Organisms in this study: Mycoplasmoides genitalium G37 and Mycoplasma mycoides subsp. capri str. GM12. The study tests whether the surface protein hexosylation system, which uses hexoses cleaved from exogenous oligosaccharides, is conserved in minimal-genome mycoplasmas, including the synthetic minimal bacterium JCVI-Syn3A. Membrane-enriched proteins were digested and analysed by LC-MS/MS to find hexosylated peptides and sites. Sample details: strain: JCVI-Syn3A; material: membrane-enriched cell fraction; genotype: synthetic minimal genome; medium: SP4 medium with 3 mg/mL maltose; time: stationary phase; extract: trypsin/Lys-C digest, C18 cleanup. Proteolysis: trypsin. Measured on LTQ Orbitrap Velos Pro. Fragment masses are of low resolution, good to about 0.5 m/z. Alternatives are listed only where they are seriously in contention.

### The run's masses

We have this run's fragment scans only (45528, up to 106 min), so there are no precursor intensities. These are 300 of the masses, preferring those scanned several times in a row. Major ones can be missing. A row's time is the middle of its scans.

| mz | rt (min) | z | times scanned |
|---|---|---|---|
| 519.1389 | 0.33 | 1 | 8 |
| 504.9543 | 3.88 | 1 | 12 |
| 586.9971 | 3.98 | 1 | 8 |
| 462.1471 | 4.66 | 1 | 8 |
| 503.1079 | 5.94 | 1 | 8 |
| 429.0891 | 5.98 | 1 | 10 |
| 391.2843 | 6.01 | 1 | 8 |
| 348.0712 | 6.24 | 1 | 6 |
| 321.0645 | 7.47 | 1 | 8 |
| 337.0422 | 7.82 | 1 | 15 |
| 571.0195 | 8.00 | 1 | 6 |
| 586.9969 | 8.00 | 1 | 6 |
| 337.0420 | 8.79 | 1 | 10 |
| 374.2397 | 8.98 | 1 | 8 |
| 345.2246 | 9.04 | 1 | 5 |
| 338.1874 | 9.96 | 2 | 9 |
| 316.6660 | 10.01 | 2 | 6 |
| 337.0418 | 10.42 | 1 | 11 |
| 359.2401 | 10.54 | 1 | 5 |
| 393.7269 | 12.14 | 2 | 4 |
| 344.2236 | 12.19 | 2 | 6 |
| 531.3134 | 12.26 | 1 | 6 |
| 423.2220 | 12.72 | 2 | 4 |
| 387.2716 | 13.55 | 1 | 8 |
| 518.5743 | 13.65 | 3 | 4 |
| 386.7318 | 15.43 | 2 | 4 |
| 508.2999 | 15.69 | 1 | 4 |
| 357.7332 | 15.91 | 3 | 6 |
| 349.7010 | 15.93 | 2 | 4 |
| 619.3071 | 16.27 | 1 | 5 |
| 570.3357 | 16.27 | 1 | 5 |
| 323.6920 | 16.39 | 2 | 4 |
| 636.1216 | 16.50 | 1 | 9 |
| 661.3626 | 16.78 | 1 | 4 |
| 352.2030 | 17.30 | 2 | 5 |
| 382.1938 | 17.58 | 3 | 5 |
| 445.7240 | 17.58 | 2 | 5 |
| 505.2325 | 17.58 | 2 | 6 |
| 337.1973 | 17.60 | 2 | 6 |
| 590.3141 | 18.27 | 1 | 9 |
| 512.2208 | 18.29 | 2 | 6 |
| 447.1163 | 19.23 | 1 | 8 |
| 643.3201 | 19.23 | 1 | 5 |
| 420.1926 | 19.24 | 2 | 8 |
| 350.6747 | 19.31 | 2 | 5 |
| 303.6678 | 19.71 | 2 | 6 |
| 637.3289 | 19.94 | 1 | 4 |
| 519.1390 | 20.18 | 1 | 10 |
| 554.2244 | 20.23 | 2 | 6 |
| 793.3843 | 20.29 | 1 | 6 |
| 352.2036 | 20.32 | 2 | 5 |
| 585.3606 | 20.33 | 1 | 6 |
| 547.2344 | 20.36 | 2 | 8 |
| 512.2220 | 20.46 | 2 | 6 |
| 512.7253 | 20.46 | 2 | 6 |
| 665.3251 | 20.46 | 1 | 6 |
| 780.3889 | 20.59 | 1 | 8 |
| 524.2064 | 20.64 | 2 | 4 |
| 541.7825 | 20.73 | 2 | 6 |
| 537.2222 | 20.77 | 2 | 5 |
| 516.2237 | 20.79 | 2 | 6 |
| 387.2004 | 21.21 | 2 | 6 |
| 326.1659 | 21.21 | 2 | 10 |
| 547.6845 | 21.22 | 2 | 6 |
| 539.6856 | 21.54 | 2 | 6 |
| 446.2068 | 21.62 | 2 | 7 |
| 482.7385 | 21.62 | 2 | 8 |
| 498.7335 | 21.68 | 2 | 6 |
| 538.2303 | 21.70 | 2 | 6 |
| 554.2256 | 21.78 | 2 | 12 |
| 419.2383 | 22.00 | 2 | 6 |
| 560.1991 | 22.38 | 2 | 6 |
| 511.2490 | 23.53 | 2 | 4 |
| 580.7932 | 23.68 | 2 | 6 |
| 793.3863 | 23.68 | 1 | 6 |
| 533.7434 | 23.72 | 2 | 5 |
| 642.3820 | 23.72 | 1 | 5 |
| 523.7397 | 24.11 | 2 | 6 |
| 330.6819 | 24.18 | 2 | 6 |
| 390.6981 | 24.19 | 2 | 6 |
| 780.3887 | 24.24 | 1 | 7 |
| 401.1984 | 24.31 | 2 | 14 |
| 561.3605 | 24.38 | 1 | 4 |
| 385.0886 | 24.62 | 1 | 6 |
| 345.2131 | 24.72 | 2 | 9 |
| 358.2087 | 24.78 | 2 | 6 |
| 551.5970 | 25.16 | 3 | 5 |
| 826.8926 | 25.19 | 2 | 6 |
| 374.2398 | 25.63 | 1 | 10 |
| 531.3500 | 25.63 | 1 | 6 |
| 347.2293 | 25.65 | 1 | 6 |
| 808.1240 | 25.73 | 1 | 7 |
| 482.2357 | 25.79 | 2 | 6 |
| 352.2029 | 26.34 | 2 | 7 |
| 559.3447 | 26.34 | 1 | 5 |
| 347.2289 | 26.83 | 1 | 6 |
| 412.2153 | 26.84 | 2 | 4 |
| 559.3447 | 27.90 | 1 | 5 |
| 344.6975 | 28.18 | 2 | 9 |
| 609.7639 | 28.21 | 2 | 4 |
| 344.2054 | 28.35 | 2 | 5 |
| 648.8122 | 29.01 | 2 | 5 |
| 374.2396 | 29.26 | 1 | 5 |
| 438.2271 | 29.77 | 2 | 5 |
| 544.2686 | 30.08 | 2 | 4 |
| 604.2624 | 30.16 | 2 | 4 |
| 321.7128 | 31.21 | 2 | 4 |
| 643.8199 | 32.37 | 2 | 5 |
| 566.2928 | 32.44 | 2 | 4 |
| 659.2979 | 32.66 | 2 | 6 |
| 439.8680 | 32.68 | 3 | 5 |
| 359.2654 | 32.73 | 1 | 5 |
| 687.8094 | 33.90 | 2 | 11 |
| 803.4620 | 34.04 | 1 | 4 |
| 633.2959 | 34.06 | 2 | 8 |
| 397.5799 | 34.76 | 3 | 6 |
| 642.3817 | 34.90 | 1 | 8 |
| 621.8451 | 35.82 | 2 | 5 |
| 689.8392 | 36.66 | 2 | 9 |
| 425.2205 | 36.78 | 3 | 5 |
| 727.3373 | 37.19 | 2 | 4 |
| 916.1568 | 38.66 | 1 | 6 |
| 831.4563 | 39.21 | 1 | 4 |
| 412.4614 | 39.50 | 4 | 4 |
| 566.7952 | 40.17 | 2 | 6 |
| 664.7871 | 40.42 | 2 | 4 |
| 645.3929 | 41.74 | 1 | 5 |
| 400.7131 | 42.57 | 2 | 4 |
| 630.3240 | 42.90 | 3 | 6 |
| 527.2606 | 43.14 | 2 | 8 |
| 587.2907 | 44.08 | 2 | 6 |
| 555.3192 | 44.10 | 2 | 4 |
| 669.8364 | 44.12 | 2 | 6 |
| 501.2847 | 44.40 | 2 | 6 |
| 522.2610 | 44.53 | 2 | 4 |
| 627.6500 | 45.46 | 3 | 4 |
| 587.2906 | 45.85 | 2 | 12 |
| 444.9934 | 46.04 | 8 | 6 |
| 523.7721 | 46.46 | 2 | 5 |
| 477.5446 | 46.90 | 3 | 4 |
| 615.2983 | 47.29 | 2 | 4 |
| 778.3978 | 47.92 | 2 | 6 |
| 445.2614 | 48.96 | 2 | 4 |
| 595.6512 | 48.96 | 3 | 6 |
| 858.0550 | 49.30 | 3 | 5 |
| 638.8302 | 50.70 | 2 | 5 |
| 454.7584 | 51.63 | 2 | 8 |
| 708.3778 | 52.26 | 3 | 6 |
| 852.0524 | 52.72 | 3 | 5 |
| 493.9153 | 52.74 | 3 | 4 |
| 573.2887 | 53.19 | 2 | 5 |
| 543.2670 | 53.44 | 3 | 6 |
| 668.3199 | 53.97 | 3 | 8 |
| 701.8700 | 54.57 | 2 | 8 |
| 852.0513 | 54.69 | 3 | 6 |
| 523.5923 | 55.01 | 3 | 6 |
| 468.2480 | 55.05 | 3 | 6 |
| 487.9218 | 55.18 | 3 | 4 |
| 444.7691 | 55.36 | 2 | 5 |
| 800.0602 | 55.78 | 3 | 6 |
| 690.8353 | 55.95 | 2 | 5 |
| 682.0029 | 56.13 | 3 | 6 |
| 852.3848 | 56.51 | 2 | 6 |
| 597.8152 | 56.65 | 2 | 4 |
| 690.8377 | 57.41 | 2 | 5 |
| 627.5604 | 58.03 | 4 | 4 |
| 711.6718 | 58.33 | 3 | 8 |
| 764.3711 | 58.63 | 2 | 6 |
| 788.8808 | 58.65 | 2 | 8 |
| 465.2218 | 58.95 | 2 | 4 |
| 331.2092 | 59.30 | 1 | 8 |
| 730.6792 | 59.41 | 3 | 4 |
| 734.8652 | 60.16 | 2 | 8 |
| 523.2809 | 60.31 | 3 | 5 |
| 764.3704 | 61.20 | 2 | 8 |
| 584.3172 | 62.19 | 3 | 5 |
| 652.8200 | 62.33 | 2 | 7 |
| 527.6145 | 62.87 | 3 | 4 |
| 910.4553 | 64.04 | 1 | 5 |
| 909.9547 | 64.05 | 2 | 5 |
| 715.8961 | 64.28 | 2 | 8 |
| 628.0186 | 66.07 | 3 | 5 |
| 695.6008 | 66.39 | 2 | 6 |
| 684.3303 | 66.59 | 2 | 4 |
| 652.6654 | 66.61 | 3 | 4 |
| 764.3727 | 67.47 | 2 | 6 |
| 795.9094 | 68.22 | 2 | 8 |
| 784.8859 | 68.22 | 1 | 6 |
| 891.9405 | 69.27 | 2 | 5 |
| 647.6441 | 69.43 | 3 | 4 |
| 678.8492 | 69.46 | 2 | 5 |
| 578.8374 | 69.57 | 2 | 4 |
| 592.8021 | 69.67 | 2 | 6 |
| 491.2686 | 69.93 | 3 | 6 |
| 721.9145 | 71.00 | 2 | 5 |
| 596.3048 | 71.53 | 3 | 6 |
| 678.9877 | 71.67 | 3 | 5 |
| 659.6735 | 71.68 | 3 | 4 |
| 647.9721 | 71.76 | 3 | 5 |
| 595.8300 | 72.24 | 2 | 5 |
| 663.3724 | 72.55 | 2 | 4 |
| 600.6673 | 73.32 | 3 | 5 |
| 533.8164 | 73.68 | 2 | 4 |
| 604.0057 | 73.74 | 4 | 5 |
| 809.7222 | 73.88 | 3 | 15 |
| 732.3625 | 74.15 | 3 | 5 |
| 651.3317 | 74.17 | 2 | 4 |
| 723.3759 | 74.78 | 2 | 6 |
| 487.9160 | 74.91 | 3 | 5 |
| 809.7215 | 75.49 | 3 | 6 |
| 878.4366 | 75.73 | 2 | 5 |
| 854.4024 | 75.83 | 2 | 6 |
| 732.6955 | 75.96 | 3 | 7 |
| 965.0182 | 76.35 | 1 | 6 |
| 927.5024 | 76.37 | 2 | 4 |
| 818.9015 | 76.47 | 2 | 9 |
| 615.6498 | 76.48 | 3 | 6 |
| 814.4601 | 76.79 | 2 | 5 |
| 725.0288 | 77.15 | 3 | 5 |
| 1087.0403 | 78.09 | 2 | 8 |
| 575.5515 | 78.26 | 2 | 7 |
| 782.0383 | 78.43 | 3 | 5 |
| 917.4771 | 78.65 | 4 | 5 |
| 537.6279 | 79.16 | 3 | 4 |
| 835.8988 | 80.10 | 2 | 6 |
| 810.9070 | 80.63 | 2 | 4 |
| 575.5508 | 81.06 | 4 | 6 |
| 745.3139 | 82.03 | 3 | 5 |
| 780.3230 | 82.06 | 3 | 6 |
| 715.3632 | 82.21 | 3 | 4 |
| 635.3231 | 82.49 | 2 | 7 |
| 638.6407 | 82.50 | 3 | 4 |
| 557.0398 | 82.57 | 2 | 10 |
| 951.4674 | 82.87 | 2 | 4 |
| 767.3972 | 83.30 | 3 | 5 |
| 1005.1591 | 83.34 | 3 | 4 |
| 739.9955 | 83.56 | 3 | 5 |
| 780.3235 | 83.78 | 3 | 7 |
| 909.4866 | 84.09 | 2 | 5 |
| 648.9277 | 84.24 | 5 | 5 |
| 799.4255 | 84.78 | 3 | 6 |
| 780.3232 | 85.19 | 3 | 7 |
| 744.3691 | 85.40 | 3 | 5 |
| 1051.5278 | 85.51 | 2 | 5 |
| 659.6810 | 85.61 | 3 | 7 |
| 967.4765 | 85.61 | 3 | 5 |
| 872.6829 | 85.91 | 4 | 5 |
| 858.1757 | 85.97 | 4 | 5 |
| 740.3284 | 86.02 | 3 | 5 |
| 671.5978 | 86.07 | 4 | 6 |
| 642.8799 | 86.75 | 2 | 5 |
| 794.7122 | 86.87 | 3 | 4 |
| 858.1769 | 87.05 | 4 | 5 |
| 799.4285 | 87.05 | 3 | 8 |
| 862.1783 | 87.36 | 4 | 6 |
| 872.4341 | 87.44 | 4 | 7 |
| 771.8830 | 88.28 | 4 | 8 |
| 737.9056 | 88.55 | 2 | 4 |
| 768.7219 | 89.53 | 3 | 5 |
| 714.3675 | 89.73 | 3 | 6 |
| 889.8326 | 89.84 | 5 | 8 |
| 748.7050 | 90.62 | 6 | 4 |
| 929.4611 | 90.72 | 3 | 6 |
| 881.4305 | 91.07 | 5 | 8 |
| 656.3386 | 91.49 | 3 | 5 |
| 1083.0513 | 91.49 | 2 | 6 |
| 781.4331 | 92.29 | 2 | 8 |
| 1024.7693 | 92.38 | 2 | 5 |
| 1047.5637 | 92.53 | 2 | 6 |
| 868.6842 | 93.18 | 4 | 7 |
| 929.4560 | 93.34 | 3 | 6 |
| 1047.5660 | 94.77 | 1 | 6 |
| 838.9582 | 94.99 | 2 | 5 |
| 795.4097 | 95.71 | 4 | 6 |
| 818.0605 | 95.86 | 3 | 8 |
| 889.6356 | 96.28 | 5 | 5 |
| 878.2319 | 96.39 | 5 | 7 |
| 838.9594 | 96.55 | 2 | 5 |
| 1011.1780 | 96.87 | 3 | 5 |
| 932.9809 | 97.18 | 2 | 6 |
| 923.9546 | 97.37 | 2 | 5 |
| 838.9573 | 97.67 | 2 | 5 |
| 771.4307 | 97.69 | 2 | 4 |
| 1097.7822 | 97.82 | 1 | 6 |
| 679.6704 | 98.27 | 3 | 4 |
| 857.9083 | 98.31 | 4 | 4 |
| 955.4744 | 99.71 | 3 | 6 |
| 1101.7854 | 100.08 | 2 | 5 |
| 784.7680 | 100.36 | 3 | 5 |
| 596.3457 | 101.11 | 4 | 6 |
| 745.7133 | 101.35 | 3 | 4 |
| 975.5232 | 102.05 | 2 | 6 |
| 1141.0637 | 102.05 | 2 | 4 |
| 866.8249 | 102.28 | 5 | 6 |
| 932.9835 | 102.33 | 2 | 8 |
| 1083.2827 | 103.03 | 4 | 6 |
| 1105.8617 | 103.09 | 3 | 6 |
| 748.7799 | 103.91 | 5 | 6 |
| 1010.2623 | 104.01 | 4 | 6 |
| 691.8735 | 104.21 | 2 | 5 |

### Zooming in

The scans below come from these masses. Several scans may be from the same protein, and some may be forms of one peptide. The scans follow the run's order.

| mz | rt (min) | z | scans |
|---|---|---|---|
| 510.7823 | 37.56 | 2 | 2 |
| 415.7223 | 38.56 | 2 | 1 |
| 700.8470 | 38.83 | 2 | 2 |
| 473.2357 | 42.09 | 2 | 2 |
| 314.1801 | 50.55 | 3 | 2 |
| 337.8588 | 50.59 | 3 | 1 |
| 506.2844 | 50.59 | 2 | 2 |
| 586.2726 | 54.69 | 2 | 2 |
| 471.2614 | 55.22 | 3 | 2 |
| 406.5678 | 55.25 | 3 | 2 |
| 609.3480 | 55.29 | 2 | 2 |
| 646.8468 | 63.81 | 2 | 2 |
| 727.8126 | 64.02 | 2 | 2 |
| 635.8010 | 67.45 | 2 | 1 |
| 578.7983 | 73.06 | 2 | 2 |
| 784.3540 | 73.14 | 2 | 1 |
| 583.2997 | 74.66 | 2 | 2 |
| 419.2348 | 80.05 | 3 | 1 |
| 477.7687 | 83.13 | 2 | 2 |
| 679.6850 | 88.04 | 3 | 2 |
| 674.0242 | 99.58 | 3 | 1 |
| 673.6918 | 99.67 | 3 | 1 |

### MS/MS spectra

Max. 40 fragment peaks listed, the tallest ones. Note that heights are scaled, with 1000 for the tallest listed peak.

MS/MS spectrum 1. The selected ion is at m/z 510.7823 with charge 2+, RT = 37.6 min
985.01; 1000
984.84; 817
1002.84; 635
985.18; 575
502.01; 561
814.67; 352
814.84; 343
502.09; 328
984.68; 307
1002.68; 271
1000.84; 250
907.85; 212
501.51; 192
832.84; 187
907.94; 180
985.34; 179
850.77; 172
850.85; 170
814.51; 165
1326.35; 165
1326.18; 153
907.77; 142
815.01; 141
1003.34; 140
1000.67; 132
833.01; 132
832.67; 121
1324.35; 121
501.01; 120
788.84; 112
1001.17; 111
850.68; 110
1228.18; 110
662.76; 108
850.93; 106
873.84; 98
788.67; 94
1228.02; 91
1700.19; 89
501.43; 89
Annotation: [(662.76, "y6"), (850.77, "y8 +ST"), (907.85, "y9 +G"), (832.84, "y8-H2O"), (502.01, "p-H2O 2+")]
Possible identities:
  IGSTTDIVSK | 0.60

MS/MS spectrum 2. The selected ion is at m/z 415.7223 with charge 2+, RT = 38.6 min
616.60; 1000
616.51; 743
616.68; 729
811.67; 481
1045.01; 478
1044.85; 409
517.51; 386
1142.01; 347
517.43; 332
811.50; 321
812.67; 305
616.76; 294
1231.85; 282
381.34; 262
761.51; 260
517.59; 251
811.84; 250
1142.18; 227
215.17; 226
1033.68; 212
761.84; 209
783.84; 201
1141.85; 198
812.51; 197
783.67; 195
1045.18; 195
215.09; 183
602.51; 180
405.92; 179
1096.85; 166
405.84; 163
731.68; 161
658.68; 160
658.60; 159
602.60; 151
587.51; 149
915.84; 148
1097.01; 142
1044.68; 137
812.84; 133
Annotation: [(517.51, "y4"), (616.60, "y5 +V"), (731.68, "y6 +D"), (215.17, "b2 +VD")]
Possible identities:
  VDVDLNR | 0.55

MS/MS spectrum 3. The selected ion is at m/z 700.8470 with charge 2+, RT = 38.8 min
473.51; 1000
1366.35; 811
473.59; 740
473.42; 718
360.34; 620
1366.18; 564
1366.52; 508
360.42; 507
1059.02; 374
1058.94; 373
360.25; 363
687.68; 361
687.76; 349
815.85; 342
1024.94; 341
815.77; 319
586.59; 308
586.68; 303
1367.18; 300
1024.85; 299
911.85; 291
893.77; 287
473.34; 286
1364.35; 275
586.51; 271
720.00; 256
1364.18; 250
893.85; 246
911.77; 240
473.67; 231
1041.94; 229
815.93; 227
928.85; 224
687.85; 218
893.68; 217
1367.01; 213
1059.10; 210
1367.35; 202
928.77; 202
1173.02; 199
Annotation: [(360.34, "y4"), (473.51, "y5 +I"), (586.68, "y6 +I"), (687.68, "y7 +T"), (815.85, "y8 +Q"), (1059.02, "y10 +NE"), (1173.02, "y11 +N"), (928.85, "b8"), (911.85, "b8-NH3"), (1024.85, "b9-NH3"), (1041.94, "b9 or y10-NH3")]
Possible identities:
  NNNNEQTIIAGGR | 0.99

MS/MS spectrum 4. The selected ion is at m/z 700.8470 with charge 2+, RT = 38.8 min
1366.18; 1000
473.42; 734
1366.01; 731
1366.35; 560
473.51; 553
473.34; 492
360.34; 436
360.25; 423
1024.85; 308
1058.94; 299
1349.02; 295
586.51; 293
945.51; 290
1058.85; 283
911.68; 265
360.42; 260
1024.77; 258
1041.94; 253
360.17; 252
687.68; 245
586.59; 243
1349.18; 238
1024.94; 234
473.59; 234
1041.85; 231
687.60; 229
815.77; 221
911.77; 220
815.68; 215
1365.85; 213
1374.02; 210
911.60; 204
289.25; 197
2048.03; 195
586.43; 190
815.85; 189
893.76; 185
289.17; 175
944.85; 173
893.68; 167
The same precursor as scan 3 and at about the same time. The peaks in common include that scan's y4, y5, y6, y7, y8 and y10.
Annotation: [(289.25, "y3 +GGR"), (360.34, "y4 +A"), (473.42, "y5 +I"), (586.59, "y6 +I"), (687.68, "y7 +T"), (815.77, "y8 +Q"), (944.85, "y9 +E"), (1058.94, "y10 +N"), (586.43, "b5"), (1041.85, "b9"), (911.68, "b8-NH3"), (1024.77, "b9-NH3")]
Possible identities:
  NNNNEQTIIAGGR | 0.99

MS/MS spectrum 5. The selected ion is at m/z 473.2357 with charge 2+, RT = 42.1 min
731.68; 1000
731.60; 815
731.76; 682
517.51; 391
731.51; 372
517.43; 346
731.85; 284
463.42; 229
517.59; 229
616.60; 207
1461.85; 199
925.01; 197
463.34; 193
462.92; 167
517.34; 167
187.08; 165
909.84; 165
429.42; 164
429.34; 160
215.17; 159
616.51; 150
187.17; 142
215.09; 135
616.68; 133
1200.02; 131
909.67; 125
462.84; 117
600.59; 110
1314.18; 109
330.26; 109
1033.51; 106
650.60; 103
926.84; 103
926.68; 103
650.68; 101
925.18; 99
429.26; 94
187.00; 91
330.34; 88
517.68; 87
Annotation: [(517.51, "y4"), (616.60, "y5 +V"), (731.68, "y6 +D"), (215.17, "b2 +DV"), (330.26, "b3 +D"), (429.42, "b4 +V"), (187.17, "a2")]
Possible identities:
  DVDVDLNR | 0.55

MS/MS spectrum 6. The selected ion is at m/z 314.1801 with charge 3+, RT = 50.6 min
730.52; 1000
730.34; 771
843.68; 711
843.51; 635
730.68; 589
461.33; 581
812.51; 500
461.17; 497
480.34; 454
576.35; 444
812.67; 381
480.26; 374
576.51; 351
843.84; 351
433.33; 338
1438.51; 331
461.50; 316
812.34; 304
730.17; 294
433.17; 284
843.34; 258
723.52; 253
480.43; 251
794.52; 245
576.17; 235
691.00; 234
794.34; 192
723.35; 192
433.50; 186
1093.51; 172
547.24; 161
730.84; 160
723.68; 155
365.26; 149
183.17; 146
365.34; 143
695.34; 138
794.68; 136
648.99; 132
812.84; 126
Annotation: [(365.26, "y3 +FAK"), (480.34, "y4 +D"), (730.52, "y6 +LH"), (843.68, "y7 +I"), (461.33, "b4"), (576.35, "b5 +D"), (723.52, "b6 +F"), (794.52, "b7 +A"), (183.17, "a2 or y3 2+")]
Possible identities:
  PILHDFAK | 0.98

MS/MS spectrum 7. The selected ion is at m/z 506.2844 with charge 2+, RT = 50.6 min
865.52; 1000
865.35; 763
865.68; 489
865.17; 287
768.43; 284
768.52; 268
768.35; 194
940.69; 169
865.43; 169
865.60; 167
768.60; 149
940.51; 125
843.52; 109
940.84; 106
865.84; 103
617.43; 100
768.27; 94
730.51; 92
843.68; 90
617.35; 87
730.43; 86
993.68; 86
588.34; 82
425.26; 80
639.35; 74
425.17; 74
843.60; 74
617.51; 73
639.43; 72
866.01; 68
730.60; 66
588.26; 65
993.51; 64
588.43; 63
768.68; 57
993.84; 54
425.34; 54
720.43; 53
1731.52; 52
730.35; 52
Against scan 6, the neutral mass is about 71.04 Da heavier. Recurring here: that scan's y6 and y7. Moved by the same mass: that scan's b7 to 865.52 (b8 here).
Annotation: [(617.43, "y5"), (730.51, "y6 +L"), (843.52, "y7 +I"), (940.69, "y8 +P"), (865.52, "b8")]
Possible identities:
  APILHDFAK | 0.85

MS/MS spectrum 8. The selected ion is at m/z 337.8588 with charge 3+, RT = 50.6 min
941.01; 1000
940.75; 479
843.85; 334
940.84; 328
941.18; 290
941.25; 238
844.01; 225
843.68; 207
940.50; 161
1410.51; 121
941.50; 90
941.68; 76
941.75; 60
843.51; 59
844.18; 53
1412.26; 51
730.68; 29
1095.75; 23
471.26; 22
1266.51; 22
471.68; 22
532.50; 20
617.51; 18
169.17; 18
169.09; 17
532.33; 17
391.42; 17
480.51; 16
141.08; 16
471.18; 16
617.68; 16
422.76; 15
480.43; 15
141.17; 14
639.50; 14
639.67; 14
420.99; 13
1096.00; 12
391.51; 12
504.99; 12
The same neutral mass as scan 7, in a different charge state and at about the same time. Recurring here: scan 7's y5, y6, y7 and y8.
Annotation: [(480.51, "y4"), (617.51, "y5 +H"), (730.68, "y6 +L"), (843.85, "y7 +I"), (941.01, "y8 +P"), (471.26, "y8 2+"), (532.50, "b5")]
Possible identities:
  APILHDFAK | 0.65

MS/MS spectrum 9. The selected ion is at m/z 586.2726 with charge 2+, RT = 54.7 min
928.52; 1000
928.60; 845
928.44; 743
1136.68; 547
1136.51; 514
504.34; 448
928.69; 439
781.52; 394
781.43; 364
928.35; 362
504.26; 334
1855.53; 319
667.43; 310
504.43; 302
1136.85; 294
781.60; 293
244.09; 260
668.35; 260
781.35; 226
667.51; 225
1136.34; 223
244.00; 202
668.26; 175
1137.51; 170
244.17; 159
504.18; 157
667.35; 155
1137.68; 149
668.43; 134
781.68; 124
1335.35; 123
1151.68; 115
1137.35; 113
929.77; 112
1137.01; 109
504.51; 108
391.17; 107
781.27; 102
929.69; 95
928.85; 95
Annotation: [(504.34, "y4"), (667.43, "y5 +Y"), (781.52, "y6 +N"), (928.52, "y7 +F"), (244.09, "b2 +DQ"), (391.17, "b3 +F")]
Possible identities:
  DQFNYSEIR | 0.99

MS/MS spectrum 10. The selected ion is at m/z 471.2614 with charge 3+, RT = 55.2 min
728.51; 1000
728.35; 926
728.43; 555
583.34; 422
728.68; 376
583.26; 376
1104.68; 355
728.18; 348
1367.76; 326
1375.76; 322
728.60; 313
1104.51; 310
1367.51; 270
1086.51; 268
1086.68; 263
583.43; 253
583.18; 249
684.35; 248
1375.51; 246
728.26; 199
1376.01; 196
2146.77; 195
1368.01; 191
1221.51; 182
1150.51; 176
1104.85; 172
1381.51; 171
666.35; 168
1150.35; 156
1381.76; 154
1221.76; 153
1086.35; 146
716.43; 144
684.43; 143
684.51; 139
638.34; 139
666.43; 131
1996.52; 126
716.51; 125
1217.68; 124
Annotation: [(728.51, "y6"), (1104.68, "y10"), (1217.68, "y11 +I"), (583.34, "b5"), (684.35, "b6 +T"), (1086.51, "y10-H2O"), (666.35, "b6-H2O")]
Possible identities:
  [Carbamidomethyl]-HIGFATPDQLKK | 0.20
  H[Carbamidomethyl]IGFATPDQLKK | 0.15
These differ only in where the modification sits.

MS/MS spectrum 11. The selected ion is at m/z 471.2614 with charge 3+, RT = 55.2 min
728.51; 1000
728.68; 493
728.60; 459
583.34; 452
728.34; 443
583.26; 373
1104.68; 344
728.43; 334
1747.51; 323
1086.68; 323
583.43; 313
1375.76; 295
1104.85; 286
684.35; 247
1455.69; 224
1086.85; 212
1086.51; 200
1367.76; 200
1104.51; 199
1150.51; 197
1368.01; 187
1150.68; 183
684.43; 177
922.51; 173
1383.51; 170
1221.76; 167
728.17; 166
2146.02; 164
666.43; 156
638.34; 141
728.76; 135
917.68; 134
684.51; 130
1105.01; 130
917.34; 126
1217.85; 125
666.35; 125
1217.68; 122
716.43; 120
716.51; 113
Annotation: [(728.51, "y6"), (1104.68, "y10"), (1217.85, "y11 +I"), (583.34, "b5"), (684.35, "b6 +T"), (666.43, "b6-H2O")]
Possible identities:
  [Carbamidomethyl]-HIGFATPDQLKK | 0.20
  H[Carbamidomethyl]IGFATPDQLKK | 0.15
These differ only in where the modification sits.

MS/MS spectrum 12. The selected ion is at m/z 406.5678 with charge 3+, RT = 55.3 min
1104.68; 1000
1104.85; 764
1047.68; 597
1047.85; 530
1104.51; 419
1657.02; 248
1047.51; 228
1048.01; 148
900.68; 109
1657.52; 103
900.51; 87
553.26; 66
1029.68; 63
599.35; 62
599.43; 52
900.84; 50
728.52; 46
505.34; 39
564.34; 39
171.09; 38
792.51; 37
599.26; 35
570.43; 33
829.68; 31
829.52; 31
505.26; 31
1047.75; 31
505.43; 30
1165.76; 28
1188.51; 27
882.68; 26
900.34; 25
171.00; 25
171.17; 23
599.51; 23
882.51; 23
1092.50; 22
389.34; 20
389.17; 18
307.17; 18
Annotation: [(728.52, "y6"), (829.68, "y7 +T"), (900.68, "y8 +A"), (1047.68, "y9 +F"), (1104.68, "y10 +G"), (553.26, "y10 2+"), (171.09, "b2 +IG"), (389.34, "b4 +FA"), (882.68, "y8-H2O"), (1029.68, "y9-H2O")]
Possible identities:
  IGFATPDQLKK | 0.99

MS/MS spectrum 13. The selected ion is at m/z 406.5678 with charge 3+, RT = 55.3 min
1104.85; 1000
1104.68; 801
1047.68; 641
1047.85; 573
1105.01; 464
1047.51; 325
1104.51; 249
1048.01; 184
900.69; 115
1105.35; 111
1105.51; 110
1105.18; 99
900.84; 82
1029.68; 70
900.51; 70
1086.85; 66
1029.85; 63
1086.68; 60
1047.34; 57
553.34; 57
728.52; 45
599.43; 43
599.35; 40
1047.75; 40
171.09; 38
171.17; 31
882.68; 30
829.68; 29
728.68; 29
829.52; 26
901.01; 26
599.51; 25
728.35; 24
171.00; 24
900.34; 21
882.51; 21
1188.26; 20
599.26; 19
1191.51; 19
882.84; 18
The same precursor as scan 12 and at about the same time. Recurring here: scan 12's b2, y6, y7, y8, y9 and y10.
Annotation: [(728.52, "y6"), (829.68, "y7 +T"), (900.69, "y8 +A"), (1047.68, "y9 +F"), (1104.85, "y10 +G"), (171.09, "b2 +IG"), (882.68, "y8-H2O"), (1029.68, "y9-H2O"), (1086.68, "y10-H2O")]
Possible identities:
  IGFATPDQLKK | 0.95

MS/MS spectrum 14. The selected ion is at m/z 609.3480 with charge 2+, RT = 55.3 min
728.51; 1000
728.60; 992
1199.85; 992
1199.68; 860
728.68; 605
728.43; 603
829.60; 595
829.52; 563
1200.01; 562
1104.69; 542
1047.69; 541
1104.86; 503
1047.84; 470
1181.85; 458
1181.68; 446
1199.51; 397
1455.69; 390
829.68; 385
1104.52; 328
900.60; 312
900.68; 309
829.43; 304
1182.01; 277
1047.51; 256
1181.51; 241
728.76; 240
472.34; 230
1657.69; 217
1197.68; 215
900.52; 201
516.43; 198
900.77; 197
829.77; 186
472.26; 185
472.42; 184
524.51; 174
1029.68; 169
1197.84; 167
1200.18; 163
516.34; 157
Same neutral mass as scan 12, in a different charge state and at about the same time. Recurring here: scan 12's y6, y7, y8, y9 and y10.
Annotation: [(516.43, "y4"), (728.51, "y6 +PD"), (829.60, "y7 +T"), (900.60, "y8 +A"), (1047.69, "y9 +F"), (524.51, "y9 2+"), (1104.69, "y10 +G"), (1029.68, "y9-H2O"), (472.34, "b5-H2O")]
Possible identities:
  IGFATPDQLKK | 0.90

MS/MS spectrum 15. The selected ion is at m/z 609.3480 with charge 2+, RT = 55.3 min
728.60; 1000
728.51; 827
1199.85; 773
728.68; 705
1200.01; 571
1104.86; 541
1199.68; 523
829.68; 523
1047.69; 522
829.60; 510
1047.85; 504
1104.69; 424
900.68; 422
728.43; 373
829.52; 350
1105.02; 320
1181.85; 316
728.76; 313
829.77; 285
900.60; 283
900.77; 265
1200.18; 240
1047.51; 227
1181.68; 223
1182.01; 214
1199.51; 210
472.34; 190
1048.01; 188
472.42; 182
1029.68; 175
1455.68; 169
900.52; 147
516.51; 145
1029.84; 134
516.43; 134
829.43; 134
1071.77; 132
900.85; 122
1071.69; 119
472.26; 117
The same precursor as scan 14 and at about the same time. Shared peaks include scan 14's y4, y6, y7, y8, y9 and y10.
Annotation: [(516.51, "y4"), (728.60, "y6 +PD"), (829.68, "y7 +T"), (900.68, "y8 +A"), (1047.69, "y9 +F"), (1104.86, "y10 +G"), (1071.77, "b10"), (1029.68, "y9-H2O"), (472.34, "b5-H2O")]
Possible identities:
  IGFATPDQLKK | 0.90

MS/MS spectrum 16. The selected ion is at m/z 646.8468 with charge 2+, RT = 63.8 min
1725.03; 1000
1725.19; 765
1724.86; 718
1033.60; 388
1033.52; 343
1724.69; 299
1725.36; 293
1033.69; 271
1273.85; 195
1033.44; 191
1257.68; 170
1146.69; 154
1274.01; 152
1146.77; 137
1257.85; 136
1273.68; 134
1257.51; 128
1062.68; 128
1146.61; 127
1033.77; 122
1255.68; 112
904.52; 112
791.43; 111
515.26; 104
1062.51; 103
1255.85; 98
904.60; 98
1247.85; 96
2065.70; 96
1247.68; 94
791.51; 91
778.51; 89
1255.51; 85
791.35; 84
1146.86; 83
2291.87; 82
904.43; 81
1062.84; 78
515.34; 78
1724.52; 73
Annotation: [(778.51, "y6"), (515.26, "b4"), (791.43, "b6 +YI"), (904.52, "b7 +L"), (1033.60, "b8 +E"), (1146.69, "b9 +L")]
Possible identities:
  NREDYILELK | 0.90

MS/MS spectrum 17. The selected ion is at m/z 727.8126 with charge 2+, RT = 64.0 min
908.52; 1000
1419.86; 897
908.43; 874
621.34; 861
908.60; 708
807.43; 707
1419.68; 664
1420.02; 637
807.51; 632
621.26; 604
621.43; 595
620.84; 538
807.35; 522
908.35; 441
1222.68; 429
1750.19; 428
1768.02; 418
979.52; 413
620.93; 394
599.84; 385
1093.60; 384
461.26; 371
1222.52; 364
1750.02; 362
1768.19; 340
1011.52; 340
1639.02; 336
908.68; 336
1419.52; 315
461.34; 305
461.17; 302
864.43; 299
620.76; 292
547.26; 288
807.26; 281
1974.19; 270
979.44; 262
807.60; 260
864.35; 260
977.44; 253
Annotation: [(461.26, "y4"), (621.34, "y5 +C[Carbamidomethyl]"), (807.43, "y6 +W"), (908.52, "y7 +T"), (979.52, "y8 +A"), (1093.60, "y9 +N"), (620.84, "y10 2+ +F"), (547.26, "b5"), (977.44, "b8-NH3")]
Possible identities:
  VDFNATWC[Carbamidomethyl]GPC[Carbamidomethyl]K | 0.99

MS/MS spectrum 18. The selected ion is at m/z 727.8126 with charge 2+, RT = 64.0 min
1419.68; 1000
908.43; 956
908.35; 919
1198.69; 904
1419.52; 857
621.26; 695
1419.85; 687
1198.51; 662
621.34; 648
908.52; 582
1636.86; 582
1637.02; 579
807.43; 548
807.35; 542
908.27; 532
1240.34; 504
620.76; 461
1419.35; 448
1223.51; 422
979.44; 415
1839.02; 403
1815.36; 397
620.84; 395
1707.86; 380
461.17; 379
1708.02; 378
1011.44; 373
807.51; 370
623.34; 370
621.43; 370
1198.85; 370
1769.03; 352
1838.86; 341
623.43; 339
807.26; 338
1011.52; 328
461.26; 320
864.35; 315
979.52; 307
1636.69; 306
The same precursor as scan 17 and at about the same time. Recurring here: that scan's y4, y5, y6, y7, y8 and y10 2+.
Annotation: [(461.17, "y4"), (621.26, "y5 +C[Carbamidomethyl]"), (807.43, "y6 +W"), (908.43, "y7 +T"), (979.44, "y8 +A"), (1240.34, "y10 +FN"), (620.76, "y10 2+")]
Possible identities:
  VDFNATWC[Carbamidomethyl]GPC[Carbamidomethyl]K | 0.99

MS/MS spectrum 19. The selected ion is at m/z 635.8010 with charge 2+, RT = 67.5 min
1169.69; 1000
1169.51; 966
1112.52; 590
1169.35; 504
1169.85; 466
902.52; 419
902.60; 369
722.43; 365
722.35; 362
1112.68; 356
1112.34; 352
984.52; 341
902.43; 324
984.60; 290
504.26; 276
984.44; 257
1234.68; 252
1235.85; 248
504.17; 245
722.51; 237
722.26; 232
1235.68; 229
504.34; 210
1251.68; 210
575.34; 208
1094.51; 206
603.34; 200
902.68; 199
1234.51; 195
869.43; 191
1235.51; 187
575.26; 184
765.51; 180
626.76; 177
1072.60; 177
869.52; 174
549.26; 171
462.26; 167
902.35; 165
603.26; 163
Annotation: [(462.26, "y4"), (575.34, "y5 +L"), (722.43, "y6 +F"), (869.43, "y7 +F"), (984.52, "y8 +D"), (1112.52, "y9 +Q"), (549.26, "b5"), (1094.51, "y9-H2O"), (626.76, "p-H2O 2+")]
Possible identities:
  GTQDFFLDEAK | 0.90

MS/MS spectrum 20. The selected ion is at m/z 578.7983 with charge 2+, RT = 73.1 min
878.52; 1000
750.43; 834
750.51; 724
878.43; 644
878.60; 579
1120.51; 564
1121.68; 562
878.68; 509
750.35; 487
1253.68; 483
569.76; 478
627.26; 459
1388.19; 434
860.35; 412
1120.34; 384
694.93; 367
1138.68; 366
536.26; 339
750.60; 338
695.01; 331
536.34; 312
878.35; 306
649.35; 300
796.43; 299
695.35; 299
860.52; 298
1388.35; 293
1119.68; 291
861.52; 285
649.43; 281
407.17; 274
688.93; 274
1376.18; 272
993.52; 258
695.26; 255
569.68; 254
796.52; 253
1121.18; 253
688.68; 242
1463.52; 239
Annotation: [(536.26, "y4"), (649.35, "y5 +L"), (750.43, "y6 +T"), (878.52, "y7 +Q"), (993.52, "y8 +D"), (860.52, "y7-H2O"), (407.17, "b3 or y3"), (569.76, "p-H2O 2+")]
Possible identities:
  YDQTLELFK | 0.99

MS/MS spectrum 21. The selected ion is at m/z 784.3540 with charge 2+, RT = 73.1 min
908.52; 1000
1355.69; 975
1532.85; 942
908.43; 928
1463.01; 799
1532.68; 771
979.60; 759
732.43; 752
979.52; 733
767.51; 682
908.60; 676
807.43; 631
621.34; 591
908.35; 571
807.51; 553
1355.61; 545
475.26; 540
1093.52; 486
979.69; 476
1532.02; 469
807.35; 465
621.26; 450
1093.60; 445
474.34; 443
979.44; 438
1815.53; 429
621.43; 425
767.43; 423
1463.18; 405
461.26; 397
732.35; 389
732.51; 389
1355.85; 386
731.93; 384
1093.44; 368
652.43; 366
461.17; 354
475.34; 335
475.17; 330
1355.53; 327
Compared with scan 17, this peptide measures about 113.08 Da heavier. Shared peaks include scan 17's y4, y5, y6, y7, y8 and y9.
Annotation: [(461.26, "y4"), (621.34, "y5 +C[Carbamidomethyl]"), (807.43, "y6 +W"), (908.52, "y7 +T"), (979.60, "y8 +A"), (1093.52, "y9 +N"), (1355.69, "y11 +DF"), (475.26, "b4")]
Possible identities:
  LVDFNATWC[Carbamidomethyl]GPC[Carbamidomethyl]K | 0.90

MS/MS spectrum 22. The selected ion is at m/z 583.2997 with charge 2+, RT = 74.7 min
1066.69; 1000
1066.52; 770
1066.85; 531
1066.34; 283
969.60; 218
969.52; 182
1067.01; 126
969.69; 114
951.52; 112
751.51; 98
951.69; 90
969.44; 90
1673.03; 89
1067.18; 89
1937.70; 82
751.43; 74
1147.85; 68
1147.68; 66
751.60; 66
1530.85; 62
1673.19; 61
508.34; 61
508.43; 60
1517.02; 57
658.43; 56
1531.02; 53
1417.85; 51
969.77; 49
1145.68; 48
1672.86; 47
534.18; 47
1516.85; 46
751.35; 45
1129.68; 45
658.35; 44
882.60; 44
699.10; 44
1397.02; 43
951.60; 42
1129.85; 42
Annotation: [(508.34, "y4"), (751.51, "y6 +QD"), (882.60, "y7 +M"), (969.60, "y8 +S"), (1066.69, "y9 +P"), (534.18, "y9 2+"), (658.43, "b6"), (951.52, "y8-H2O")]
Possible identities:
  VPSMQDFLTK | 0.99

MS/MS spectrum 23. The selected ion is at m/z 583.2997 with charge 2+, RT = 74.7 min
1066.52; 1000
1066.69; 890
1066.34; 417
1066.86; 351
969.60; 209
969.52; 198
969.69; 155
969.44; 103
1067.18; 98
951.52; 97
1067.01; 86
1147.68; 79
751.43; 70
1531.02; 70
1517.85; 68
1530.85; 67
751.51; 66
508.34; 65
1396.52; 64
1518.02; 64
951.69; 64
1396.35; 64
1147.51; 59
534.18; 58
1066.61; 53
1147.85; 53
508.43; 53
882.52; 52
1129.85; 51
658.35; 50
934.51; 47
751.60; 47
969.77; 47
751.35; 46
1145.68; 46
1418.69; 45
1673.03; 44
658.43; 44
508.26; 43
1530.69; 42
The same precursor as scan 22 and at about the same time. Recurring here: that scan's b6, y4, y6, y7, y8 and y9.
Annotation: [(508.34, "y4"), (751.43, "y6 +QD"), (882.52, "y7 +M"), (969.60, "y8 +S"), (1066.52, "y9 +P"), (658.35, "b6"), (951.52, "y8-H2O")]
Possible identities:
  VPSMQDFLTK | 0.99

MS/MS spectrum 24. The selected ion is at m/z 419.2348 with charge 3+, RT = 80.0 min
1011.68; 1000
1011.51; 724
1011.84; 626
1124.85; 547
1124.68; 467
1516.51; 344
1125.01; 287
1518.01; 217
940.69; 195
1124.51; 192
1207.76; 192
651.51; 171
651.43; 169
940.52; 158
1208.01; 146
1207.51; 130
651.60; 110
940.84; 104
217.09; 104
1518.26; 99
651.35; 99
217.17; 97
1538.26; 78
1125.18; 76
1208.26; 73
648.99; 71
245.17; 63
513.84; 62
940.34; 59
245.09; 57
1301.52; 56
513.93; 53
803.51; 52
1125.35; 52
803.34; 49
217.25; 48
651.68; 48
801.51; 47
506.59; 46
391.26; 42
Annotation: nothing assigned
Possible identities: none found

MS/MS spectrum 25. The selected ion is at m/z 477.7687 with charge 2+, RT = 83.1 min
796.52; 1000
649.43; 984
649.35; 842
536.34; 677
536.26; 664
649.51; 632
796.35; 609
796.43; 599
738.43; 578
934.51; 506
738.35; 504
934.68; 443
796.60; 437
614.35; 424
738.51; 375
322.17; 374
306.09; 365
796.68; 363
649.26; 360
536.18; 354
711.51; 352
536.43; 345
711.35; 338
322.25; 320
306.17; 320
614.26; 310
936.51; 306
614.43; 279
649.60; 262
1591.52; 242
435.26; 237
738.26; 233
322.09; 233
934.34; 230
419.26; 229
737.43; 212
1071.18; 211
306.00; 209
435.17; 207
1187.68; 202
Annotation: [(536.34, "y4"), (649.43, "y5 +I"), (796.52, "y6 +F"), (306.09, "b3 +TGF"), (419.26, "b4 +I")]
Possible identities:
  TGFIFEIK | 0.60

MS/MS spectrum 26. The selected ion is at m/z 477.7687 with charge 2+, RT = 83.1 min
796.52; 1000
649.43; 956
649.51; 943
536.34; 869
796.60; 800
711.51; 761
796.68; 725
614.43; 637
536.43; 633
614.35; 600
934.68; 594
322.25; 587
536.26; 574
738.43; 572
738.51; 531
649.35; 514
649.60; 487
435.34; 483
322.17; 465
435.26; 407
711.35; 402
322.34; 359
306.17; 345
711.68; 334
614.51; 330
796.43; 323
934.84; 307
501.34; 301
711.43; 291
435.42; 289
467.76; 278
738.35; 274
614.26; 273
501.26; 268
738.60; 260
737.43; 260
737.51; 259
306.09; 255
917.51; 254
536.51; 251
Annotation: [(536.34, "y4"), (649.43, "y5 +I"), (796.52, "y6 +F"), (306.17, "b3 +TGF")]
Possible identities:
  TGFIFEIK | 0.55

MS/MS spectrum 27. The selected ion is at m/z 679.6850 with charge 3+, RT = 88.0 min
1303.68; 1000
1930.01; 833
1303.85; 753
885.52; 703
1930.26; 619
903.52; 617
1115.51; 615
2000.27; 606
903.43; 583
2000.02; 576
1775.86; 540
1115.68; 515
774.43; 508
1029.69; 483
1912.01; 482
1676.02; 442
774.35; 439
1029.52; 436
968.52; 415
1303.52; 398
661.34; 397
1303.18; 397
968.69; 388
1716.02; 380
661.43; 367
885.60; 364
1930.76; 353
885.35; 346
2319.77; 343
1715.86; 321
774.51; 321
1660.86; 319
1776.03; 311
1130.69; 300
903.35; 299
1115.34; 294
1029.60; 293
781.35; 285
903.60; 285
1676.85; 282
Annotation: nothing assigned
Possible identities: unknown

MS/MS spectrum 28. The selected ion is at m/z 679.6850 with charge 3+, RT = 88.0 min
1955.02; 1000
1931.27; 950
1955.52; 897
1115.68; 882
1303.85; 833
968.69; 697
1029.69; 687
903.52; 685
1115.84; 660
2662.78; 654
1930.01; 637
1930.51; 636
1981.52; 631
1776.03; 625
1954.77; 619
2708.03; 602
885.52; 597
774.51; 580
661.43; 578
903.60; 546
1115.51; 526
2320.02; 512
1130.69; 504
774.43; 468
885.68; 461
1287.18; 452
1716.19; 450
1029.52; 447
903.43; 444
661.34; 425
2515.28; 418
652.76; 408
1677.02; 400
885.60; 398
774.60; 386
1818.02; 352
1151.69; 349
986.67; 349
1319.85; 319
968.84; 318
Annotation: nothing assigned
Possible identities: unidentified

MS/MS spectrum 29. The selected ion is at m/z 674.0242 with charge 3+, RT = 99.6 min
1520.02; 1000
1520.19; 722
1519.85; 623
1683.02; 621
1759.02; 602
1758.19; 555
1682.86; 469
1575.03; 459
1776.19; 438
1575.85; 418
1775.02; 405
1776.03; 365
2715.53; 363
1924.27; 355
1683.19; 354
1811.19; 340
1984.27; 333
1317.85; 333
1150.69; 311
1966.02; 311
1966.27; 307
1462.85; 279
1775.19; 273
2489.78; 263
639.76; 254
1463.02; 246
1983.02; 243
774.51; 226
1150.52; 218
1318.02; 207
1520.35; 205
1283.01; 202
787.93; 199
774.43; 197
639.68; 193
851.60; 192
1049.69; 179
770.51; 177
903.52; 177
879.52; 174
Annotation: [(1049.69, "y9"), (1150.69, "y10 +T"), (1575.03, "y14"), (787.93, "y14 2+"), (1775.02, "y16 +SI"), (851.60, "b8-H2O"), (1575.85, "y14 M+1")]
Possible identities:
  IMSIPTLITFENGNQVNK with an M+1 precursor | 0.30

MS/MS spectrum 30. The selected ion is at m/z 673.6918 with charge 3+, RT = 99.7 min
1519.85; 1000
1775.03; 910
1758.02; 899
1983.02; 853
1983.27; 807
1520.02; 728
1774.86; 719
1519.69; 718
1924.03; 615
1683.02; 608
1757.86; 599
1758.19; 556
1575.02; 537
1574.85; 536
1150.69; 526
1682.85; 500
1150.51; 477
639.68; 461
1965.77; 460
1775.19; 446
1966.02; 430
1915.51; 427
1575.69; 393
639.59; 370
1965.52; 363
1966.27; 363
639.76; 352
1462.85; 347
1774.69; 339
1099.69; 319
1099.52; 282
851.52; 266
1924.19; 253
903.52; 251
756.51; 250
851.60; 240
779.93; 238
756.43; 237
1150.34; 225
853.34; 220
Annotation: [(1150.69, "y10"), (1575.02, "y14"), (1775.03, "y16 +SI"), (756.51, "b7"), (851.52, "b8-H2O"), (1099.52, "b10-H2O")]
Possible identities:
  IMSIPTLITFENGNQVNK | 0.35

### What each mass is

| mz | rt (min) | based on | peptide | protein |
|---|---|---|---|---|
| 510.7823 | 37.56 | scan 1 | IGSTTDIVSK (uncertain) | hisS, if the peptide is right |
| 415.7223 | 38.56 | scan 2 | VDVDLNR (uncertain) | trxA, if the peptide is right |
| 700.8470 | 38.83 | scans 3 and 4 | NNNNEQTIIAGGR | hisS |
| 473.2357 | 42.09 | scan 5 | DVDVDLNR (uncertain) | trxA, if the peptide is right |
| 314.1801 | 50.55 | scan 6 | PILHDFAK | trxA |
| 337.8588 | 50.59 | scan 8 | APILHDFAK (uncertain) | trxA, if the peptide is right |
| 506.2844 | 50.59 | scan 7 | APILHDFAK | trxA |
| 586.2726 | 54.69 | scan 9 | DQFNYSEIR | hisS |
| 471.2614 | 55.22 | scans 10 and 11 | [Carbamidomethyl]-HIGFATPDQLKK (only a guess) | trxA, if the peptide is right |
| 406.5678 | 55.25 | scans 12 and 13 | IGFATPDQLKK | trxA |
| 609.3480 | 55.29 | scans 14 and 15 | IGFATPDQLKK | trxA |
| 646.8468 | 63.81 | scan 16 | NREDYILELK | hisS |
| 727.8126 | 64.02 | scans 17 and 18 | VDFNATWC[Carbamidomethyl]GPC[Carbamidomethyl]K | trxA |
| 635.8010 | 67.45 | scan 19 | GTQDFFLDEAK | hisS |
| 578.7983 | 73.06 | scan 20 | YDQTLELFK | hisS |
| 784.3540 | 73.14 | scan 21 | LVDFNATWC[Carbamidomethyl]GPC[Carbamidomethyl]K | trxA |
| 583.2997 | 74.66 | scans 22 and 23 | VPSMQDFLTK | hisS |
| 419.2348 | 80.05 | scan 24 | unknown | - |
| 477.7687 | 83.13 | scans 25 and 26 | TGFIFEIK (uncertain) | hisS, if the peptide is right |
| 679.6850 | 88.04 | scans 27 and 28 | unknown | - |
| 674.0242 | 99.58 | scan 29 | IMSIPTLITFENGNQVNK with an M+1 precursor (only a guess) | trxA, if the peptide is right |
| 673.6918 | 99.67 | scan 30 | IMSIPTLITFENGNQVNK (only a guess) | trxA, if the peptide is right |

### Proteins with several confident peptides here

- Scans 3, 4, 9, 16, 19, 20, 22 and 23: 6 peptides of Histidine--tRNA ligase (hisS, P62372, Mycoplasma mycoides). These scans cover residues 7-17, 31-39, 172-181, 217-226, 232-240 and 270-282 of its 414 residues. Scans 1, 25 and 26 may belong here too.
- Scans 6, 7, 12, 13, 14, 15, 17, 18 and 21: 5 peptides of Thioredoxin (trxA, A0AAE2EII2, Mycoplasma mycoides). These scans cover residues 23-35, 38-46 and 89-99 of its 102 residues. Scans 2, 5, 8, 10, 11, 29 and 30 may belong here too.